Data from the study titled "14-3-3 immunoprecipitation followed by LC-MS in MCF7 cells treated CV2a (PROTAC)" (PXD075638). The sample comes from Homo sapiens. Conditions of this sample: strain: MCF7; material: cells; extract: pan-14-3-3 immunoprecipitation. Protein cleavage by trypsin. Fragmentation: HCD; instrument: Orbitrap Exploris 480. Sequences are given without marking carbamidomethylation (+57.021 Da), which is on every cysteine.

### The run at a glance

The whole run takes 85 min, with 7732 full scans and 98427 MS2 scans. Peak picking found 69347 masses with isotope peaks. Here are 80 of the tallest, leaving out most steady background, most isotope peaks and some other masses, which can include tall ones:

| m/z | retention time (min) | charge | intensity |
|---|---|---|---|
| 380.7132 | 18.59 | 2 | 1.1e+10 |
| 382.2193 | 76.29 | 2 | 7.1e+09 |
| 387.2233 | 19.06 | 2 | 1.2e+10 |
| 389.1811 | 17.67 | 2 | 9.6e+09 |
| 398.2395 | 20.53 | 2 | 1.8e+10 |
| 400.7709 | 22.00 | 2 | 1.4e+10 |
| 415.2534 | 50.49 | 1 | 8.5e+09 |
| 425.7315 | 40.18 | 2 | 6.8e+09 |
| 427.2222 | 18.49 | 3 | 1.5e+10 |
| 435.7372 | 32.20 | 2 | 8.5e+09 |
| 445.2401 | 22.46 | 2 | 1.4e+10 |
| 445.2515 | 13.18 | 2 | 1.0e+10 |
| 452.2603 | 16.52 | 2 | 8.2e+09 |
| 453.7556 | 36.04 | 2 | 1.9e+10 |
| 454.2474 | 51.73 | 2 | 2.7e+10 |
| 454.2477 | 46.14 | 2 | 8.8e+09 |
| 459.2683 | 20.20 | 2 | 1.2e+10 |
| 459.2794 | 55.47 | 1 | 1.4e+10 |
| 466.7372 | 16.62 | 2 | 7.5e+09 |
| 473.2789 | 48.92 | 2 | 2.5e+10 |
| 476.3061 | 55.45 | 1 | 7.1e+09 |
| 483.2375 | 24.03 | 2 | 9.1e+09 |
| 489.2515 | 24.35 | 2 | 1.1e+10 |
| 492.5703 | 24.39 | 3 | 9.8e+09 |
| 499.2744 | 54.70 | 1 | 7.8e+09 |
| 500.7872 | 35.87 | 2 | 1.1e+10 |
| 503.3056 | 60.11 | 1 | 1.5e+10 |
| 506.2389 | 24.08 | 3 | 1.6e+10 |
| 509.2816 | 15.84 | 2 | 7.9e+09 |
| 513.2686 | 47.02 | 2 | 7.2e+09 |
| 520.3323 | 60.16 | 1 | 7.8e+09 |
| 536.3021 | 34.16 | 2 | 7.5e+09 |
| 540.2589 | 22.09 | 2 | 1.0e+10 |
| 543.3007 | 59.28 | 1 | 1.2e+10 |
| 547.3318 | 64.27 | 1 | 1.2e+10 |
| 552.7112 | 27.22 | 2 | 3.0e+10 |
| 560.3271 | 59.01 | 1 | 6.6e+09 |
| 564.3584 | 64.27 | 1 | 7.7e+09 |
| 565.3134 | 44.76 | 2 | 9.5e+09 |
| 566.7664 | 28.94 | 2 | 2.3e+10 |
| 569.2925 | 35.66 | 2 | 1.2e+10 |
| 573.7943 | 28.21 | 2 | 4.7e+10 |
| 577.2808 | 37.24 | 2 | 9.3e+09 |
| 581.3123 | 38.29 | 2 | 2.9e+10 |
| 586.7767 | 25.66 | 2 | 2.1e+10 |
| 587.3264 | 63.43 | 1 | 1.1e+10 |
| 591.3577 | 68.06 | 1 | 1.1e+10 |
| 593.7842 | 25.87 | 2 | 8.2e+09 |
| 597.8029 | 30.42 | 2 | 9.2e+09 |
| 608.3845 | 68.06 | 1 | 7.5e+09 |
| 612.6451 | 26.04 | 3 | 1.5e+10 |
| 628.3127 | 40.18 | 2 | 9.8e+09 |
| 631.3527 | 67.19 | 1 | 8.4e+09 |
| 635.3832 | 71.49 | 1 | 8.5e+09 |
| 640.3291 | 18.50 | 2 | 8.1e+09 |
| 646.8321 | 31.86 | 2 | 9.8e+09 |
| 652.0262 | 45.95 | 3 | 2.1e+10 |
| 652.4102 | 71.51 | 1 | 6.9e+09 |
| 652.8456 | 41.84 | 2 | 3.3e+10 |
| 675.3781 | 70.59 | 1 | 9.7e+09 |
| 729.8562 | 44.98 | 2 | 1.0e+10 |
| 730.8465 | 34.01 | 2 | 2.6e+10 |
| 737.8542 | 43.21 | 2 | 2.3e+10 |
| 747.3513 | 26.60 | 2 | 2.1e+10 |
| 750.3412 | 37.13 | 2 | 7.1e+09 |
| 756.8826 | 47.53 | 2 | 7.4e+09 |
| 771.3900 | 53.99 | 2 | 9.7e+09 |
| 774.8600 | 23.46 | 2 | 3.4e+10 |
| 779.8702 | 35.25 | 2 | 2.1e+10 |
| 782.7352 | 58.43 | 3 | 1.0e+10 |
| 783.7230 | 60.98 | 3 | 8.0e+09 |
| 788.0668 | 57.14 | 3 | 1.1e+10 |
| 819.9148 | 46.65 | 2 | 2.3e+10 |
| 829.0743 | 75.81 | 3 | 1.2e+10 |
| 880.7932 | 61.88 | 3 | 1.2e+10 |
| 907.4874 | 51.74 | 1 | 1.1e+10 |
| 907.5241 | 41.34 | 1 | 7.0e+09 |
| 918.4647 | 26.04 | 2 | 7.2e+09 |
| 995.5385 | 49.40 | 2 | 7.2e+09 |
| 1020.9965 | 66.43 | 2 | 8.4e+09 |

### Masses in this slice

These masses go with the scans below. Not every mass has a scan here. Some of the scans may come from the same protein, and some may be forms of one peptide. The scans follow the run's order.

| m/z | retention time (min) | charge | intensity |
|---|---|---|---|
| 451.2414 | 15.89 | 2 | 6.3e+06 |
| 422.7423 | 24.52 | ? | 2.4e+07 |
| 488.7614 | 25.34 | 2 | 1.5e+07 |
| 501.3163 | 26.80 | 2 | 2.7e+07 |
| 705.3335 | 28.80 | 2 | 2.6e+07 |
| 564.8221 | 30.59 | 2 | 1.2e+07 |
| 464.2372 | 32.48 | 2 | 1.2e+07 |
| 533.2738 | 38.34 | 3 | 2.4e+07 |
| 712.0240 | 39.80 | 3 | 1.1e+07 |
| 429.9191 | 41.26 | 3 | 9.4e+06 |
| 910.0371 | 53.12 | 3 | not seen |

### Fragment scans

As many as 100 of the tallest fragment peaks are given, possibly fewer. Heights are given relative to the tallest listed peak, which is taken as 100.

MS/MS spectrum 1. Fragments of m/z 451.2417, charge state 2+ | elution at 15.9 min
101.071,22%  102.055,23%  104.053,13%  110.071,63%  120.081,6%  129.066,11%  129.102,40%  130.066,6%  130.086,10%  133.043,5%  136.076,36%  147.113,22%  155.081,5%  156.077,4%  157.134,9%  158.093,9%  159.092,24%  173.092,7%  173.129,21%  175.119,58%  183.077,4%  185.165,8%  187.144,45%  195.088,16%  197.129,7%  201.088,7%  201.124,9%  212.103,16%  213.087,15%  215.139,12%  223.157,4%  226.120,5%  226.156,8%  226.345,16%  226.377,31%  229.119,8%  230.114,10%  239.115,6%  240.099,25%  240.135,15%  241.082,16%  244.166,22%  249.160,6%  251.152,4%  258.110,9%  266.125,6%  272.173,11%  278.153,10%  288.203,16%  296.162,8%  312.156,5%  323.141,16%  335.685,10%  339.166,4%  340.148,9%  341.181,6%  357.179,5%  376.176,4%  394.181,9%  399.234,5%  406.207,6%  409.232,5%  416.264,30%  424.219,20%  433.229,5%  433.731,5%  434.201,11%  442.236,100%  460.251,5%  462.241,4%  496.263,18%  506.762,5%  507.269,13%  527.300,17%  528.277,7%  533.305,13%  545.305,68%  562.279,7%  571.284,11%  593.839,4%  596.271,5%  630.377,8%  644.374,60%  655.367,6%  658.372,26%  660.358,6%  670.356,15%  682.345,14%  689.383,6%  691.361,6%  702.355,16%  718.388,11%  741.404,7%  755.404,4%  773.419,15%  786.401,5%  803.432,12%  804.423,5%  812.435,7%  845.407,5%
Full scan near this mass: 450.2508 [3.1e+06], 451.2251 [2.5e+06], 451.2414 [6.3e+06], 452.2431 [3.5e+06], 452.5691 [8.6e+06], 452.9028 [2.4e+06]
Peak annotations: 175.12 y1, 288.20 y2, 416.26 y3, 545.31 y4, 644.37 y5, 773.42 y6, 258.11 b2, 357.18 b3, 158.09 y1-17, 399.23 y3-17, 527.30 y4-18, 528.28 y4-17, 755.40 y6-18, 240.10 b2-18, 241.08 b2-17, 339.17 b3-18, 340.15 b3-17, 596.27 b5-18, 101.07 a1, 230.11 a2, 442.24 parent-18(2+), 102.06 Imm-E
Peptide call: QEVEQLR (confident, 99%)
Protein: Phosphatidylinositol-3,5-bisphosphate 3-phosphatase MTMR4 (MTMR4, Q9NYA4) (or a close relative)

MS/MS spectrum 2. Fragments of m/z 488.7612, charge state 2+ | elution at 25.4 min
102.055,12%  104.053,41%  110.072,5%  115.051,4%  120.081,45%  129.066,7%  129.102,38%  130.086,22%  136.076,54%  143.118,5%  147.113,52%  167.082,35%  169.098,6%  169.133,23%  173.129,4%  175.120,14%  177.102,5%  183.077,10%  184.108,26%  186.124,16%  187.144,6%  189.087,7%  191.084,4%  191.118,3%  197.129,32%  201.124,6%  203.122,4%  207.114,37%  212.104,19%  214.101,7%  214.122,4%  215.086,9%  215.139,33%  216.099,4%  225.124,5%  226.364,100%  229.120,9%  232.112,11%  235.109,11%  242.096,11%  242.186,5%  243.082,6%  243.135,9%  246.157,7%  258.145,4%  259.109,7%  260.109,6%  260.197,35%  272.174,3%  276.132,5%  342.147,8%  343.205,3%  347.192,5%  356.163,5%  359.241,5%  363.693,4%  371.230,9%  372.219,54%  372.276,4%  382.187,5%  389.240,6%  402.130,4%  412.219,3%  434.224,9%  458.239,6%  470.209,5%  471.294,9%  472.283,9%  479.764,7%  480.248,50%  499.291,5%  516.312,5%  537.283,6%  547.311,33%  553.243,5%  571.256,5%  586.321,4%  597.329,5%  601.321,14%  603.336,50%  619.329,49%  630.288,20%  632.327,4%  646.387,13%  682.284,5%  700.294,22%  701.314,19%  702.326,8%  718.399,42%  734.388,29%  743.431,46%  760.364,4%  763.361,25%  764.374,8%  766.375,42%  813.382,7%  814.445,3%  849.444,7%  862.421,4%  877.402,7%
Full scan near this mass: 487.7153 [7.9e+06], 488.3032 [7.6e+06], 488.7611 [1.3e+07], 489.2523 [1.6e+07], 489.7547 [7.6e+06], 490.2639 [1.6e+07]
Peak annotations: 147.11 y1, 260.20 y2, 516.31 y4, 734.39 y6, 243.14 b2, 129.10 y1-18, 130.09 y1-17, 242.19 y2-18, 371.23 y3-17, 499.29 y4-17, 586.32 y5-17, 225.12 b2-18, 356.16 b3-18, 571.26 b5-18, 700.29 b6-17, 813.38 b7-17, 102.06 a1, 215.14 a2, 480.25 parent-17(2+), 104.05 Imm-M
Peptide call: ELMSQQLK (confident, 98%)
Protein: Phosphatidylinositol-3,5-bisphosphate 3-phosphatase MTMR4 (MTMR4, Q9NYA4)
Apparently also in the isolation window: QMVETELK, charge 2, m/z 489.25; its peaks: 260.11 b2, 389.24 y3, 619.33 y5, 718.40 y6, 849.44 y7

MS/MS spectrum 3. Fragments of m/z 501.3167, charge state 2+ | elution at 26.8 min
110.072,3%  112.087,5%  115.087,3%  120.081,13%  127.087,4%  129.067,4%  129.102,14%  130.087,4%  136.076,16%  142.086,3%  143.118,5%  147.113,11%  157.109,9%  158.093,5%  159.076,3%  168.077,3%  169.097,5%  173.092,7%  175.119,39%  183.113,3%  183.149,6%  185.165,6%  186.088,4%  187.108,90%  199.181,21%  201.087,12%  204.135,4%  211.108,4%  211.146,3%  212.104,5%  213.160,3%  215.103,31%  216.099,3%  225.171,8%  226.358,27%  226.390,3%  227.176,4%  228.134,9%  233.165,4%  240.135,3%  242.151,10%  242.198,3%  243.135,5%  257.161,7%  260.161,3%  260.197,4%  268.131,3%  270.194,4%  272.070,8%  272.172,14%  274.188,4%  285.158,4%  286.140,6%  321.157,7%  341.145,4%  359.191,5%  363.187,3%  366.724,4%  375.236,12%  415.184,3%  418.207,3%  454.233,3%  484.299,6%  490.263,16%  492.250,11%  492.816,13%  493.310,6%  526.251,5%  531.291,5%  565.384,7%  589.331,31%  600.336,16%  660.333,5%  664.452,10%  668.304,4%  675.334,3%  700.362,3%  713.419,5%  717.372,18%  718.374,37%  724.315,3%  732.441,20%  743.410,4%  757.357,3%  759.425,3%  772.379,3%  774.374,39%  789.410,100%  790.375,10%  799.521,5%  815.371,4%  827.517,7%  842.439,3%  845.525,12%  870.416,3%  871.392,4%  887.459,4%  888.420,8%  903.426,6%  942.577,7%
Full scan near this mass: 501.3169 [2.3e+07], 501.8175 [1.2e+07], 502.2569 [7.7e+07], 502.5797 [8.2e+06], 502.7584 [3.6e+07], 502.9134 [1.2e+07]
Peak annotations: 175.12 y1, 732.44 y6, 366.72 y6(2+), 845.53 y7, 270.19 b2, 565.38 b5, 664.45 b6, 827.52 b7, 157.11 y1-18, 158.09 y1-17, 321.16 y2-17, 274.19 b5-18(2+), 242.20 a2, 799.52 a7, 112.09 Imm-R-17, 136.08 Imm-Y
Peptide call: RIPVVVYR (probable, 90%)
Protein: Phosphatidylinositol-3,5-bisphosphate 3-phosphatase MTMR4 (MTMR4, Q9NYA4)

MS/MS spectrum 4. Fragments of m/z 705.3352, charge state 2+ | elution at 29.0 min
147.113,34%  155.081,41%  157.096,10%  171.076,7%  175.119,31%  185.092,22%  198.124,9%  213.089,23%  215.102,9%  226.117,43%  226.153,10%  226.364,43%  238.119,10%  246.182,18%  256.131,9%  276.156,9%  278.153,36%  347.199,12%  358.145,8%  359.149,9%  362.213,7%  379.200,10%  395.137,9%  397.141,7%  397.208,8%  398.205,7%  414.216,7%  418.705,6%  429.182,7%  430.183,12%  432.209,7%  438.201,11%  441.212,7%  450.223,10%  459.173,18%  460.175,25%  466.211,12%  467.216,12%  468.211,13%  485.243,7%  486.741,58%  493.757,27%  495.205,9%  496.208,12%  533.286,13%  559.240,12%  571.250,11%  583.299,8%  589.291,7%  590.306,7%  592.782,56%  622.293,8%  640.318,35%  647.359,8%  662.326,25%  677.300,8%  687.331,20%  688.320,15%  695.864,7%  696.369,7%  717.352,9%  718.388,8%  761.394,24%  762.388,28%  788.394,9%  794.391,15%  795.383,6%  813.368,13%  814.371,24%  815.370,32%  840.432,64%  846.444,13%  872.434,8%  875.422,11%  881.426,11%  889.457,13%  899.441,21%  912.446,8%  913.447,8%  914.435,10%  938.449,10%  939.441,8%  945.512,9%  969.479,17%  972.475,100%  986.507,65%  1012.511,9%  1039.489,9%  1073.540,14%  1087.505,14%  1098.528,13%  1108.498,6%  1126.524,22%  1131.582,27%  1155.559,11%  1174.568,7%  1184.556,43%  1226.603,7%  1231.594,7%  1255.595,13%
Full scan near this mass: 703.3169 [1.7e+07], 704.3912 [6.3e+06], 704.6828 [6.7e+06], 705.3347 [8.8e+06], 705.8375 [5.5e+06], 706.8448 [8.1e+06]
Peak annotations: 175.12 y1, 589.29 y5, 717.35 y6, 788.39 y7, 875.42 y8, 972.48 y9, 486.74 y9(2+), 1087.51 y10, 1184.56 y11, 592.78 y11(2+), 1255.60 y12, 155.08 b2, 226.12 b3, 438.20 b5, 198.12 a3, 238.12 int(PSA-18), 256.13 int(PSA), 468.21 int(PDPSA)
Peptide call: GPAPDPSAQDELGR (confident, 99%)
Protein: Phosphatidylinositol-3,5-bisphosphate 3-phosphatase MTMR4 (MTMR4, Q9NYA4)

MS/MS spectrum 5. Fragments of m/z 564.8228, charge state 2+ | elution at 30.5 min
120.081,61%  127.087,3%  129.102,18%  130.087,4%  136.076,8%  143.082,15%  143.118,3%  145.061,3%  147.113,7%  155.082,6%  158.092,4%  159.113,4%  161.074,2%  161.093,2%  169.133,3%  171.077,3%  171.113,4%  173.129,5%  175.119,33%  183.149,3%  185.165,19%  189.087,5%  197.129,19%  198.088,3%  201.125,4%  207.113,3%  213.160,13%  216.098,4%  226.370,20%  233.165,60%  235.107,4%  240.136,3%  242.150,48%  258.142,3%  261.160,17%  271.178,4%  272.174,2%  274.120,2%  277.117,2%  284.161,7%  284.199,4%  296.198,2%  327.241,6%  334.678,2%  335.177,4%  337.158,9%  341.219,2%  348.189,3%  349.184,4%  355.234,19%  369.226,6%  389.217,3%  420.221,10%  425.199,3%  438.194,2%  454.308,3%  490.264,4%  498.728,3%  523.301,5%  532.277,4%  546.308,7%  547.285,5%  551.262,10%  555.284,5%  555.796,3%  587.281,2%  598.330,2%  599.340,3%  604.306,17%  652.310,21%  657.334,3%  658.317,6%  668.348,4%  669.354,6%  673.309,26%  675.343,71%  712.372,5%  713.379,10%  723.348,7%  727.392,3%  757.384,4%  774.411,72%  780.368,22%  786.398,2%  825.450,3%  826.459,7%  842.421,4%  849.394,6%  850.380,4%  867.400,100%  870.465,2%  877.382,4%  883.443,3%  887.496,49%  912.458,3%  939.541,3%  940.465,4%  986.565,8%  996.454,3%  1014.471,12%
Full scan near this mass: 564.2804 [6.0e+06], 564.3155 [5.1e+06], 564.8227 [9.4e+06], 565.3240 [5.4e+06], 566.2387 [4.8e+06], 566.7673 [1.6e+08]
Peak annotations: 175.12 y1, 389.22 y3, 490.26 y4, 604.31 y5, 675.34 y6, 774.41 y7, 887.50 y8, 986.57 y9, 143.08 b2, 242.15 b3, 355.23 b4, 454.31 b5, 158.09 y1-17, 587.28 y5-17, 657.33 y6-18, 658.32 y6-17, 757.38 y7-17, 870.47 y8-17, 327.24 a4, 284.20 int(AVL)
Peptide call: AAVLVANTVDR (confident, 99%)
Protein: Phosphatidylinositol-3,5-bisphosphate 3-phosphatase MTMR4 (MTMR4, Q9NYA4)
Apparently also in the isolation window: LFSGATMASSR, charge 2, m/z 564.28; its peaks: 261.16 b2, 349.18 y3, 420.22 y4, 551.26 y5, 652.31 y6, 723.35 y7, 780.37 y8, 867.40 y9, 1014.47 y10

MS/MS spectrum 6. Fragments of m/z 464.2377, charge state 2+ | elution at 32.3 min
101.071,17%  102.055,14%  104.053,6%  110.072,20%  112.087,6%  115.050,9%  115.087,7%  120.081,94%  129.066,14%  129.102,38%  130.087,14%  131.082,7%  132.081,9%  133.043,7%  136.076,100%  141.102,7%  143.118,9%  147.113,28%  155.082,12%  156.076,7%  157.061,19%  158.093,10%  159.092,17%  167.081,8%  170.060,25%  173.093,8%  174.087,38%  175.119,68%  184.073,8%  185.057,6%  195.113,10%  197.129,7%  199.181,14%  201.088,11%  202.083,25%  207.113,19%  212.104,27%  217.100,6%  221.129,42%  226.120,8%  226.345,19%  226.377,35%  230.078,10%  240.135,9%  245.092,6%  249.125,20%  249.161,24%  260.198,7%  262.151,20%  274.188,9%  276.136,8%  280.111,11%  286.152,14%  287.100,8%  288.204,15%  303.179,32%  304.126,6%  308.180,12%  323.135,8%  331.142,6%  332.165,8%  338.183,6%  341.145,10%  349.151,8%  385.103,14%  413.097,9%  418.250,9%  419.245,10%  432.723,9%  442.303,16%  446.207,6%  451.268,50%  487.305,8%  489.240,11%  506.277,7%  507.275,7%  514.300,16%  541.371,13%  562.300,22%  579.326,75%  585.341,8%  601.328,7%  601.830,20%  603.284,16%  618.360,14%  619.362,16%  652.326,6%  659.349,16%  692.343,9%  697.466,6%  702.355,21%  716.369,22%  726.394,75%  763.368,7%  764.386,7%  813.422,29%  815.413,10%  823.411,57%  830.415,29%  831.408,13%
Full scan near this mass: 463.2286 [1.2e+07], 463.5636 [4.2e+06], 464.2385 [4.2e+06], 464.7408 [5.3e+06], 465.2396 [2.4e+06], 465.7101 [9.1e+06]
Peak annotations: 175.12 y1, 288.20 y2, 451.27 y3, 579.33 y4, 726.39 y5, 813.42 y6, 202.08 b2, 349.15 b3, 158.09 y1-17, 562.30 y4-17, 184.07 b2-18, 185.06 b2-17, 331.14 b3-18, 174.09 a2, 101.07 Imm-Q, 112.09 Imm-R-17, 120.08 Imm-F, 136.08 Imm-Y
Peptide call: NSFQYLR (confident, 99%)
Protein: Phosphatidylinositol-3,5-bisphosphate 3-phosphatase MTMR4 (MTMR4, Q9NYA4)

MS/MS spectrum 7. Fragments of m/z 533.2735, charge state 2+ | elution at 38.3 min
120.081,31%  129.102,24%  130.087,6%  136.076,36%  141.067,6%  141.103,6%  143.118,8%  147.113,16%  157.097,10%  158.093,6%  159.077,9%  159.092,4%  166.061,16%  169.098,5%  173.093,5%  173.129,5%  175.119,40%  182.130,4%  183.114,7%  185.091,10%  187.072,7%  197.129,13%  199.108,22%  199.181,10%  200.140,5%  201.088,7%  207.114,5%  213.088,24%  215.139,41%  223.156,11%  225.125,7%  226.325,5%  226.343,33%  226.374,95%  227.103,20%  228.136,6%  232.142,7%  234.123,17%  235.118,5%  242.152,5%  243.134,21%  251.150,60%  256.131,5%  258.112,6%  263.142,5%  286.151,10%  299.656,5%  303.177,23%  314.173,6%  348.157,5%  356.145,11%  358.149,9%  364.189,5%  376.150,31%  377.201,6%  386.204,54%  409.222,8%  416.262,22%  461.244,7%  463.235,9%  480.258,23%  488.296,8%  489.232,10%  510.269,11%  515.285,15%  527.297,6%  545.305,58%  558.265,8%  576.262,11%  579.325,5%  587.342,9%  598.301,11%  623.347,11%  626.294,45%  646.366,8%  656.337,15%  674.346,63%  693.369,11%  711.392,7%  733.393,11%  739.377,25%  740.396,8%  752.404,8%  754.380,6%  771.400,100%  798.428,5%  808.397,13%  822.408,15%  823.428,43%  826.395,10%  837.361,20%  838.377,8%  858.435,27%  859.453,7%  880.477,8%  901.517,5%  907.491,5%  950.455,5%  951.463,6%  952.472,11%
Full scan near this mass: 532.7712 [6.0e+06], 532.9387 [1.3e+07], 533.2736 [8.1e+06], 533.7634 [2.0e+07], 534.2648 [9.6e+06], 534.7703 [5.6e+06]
Peak annotations: 175.12 y1, 409.22 y3, 480.26 y4, 579.33 y5, 693.37 y6, 822.41 y7, 243.13 b2, 158.09 y1-17, 463.24 y4-17, 225.13 b2-18, 215.14 a2, 120.08 Imm-F
Peptide call: ELENVASFR via the M+1 peak (probable, 90%)
Protein: Phosphatidylinositol-3,5-bisphosphate 3-phosphatase MTMR4 (MTMR4, Q9NYA4)

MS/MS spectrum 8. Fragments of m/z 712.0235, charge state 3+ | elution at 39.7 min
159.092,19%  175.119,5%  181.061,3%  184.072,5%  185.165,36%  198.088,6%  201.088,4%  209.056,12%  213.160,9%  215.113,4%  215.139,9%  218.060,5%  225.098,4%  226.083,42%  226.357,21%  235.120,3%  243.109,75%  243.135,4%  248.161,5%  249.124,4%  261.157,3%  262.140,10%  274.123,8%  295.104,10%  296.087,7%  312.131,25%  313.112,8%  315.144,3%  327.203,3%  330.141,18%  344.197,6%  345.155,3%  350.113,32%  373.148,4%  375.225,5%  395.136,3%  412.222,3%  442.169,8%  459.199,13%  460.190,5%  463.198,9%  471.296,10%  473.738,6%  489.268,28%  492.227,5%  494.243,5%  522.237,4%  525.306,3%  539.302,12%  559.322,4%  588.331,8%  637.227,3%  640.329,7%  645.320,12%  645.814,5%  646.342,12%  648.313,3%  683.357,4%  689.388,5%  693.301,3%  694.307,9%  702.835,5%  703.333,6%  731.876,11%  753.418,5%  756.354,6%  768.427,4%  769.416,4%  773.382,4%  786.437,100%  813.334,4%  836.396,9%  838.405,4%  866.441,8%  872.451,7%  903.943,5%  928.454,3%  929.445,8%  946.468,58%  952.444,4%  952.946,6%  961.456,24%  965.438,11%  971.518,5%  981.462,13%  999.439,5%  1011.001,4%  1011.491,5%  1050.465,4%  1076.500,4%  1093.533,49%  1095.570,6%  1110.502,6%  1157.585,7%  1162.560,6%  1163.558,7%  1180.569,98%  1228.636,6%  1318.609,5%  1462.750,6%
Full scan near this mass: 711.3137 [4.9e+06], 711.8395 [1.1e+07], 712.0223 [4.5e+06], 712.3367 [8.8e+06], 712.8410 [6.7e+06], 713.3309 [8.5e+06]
Peak annotations: none
Peptide call: not identified

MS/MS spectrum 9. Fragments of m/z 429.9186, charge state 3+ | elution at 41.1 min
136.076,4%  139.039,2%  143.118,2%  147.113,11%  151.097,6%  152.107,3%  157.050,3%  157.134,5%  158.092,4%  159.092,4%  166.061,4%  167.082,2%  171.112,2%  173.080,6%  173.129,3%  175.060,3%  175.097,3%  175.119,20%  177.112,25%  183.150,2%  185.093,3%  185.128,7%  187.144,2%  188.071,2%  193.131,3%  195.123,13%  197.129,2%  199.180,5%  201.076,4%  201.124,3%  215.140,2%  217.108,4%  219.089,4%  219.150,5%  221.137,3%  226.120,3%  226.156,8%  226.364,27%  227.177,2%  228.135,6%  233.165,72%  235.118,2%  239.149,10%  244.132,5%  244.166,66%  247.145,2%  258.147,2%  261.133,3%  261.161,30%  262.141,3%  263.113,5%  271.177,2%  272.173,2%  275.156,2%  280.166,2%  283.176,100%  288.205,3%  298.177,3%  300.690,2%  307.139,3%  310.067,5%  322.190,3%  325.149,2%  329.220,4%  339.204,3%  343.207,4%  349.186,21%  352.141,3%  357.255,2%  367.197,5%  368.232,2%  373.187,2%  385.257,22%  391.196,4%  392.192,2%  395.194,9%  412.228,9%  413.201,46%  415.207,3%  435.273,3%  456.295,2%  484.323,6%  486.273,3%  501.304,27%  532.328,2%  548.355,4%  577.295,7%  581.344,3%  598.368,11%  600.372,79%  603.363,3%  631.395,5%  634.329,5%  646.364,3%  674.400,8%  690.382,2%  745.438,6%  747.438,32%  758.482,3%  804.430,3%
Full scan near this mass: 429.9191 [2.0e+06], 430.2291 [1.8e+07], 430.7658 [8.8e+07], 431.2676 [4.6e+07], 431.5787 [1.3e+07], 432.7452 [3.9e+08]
Peak annotations: 175.12 y1, 288.21 y2, 385.26 y3, 193.13 y3(2+), 484.32 y4, 598.37 y5, 391.20 b3, 577.30 b5, 690.38 b6, 804.43 b7, 158.09 y1-17, 271.18 y2-17, 368.23 y3-17, 581.34 y5-17, 373.19 b3-18
Peptide call: FKDSVINVPLR (probable, 90%)
Protein: Phosphatidylinositol-3,5-bisphosphate 3-phosphatase MTMR4 (MTMR4, Q9NYA4)

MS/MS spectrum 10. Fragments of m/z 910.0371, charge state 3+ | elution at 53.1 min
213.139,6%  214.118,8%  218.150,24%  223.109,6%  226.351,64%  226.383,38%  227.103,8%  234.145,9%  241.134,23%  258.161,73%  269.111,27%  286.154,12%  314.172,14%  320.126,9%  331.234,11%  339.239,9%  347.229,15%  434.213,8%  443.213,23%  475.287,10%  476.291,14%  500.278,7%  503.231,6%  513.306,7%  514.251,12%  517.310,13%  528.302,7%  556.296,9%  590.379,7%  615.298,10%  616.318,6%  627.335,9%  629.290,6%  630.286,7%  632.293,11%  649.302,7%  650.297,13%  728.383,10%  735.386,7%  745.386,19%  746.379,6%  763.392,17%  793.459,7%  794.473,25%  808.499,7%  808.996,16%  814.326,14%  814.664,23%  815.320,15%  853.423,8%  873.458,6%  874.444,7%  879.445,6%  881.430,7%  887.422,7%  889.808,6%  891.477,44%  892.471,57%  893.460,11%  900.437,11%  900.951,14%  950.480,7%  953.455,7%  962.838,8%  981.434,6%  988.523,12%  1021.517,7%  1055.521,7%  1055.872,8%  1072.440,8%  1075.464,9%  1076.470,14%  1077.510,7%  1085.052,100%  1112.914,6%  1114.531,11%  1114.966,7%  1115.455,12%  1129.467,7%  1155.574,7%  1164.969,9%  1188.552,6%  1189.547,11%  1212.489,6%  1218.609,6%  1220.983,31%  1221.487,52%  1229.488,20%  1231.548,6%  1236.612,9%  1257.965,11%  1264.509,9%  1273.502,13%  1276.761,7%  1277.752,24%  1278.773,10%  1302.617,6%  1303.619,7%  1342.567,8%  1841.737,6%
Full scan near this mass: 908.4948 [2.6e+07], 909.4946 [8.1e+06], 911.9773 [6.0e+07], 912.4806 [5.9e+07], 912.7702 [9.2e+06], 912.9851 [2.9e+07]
Peak annotations: 218.15 y2, 331.23 y3, 517.31 y4, 953.46 y7, 1342.57 y10, 1220.98 y19(2+), 814.33 y19(3+), 286.15 b2, 1221.49 b10, 500.28 y4-17, 1212.49 y19-17(2+), 258.16 a2, 814.66 y19(3+) iso1
Peptide call: WVPDHMASHCYNCDCEFWLAK via the M+2 peak (likely, 65%); or other (unlikely, 35%)
Protein: Phosphatidylinositol-3,5-bisphosphate 3-phosphatase MTMR4 (MTMR4, Q9NYA4), if the peptide is right

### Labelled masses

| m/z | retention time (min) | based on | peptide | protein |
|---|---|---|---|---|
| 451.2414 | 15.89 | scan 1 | QEVEQLR | MTMR4 (or a close relative) |
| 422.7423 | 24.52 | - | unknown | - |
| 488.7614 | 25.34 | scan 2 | ELMSQQLK | MTMR4 |
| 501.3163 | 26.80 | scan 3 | RIPVVVYR | MTMR4 |
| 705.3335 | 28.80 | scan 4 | GPAPDPSAQDELGR | MTMR4 |
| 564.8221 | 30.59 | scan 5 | AAVLVANTVDR | MTMR4 |
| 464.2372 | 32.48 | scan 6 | NSFQYLR | MTMR4 |
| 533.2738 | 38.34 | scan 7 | ELENVASFR via the M+1 peak | MTMR4 |
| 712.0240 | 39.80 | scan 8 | unknown | - |
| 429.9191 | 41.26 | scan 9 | FKDSVINVPLR | MTMR4 |
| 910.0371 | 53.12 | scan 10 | WVPDHMASHCYNCDCEFWLAK via the M+2 peak (uncertain) | MTMR4, if the peptide is right |

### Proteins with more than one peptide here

- Scans 1, 2, 3, 4, 5, 6, 7 and 9: 8 peptides of Phosphatidylinositol-3,5-bisphosphate 3-phosphatase MTMR4 (MTMR4, Q9NYA4). These scans cover residues 64-74, 203-211, 215-222, 351-357, 388-398, 730-743, 1034-1040 and 1180-1187 of its 1195 residues. 1 of the peptides could also come from a close relative. Scan 10 may belong here too.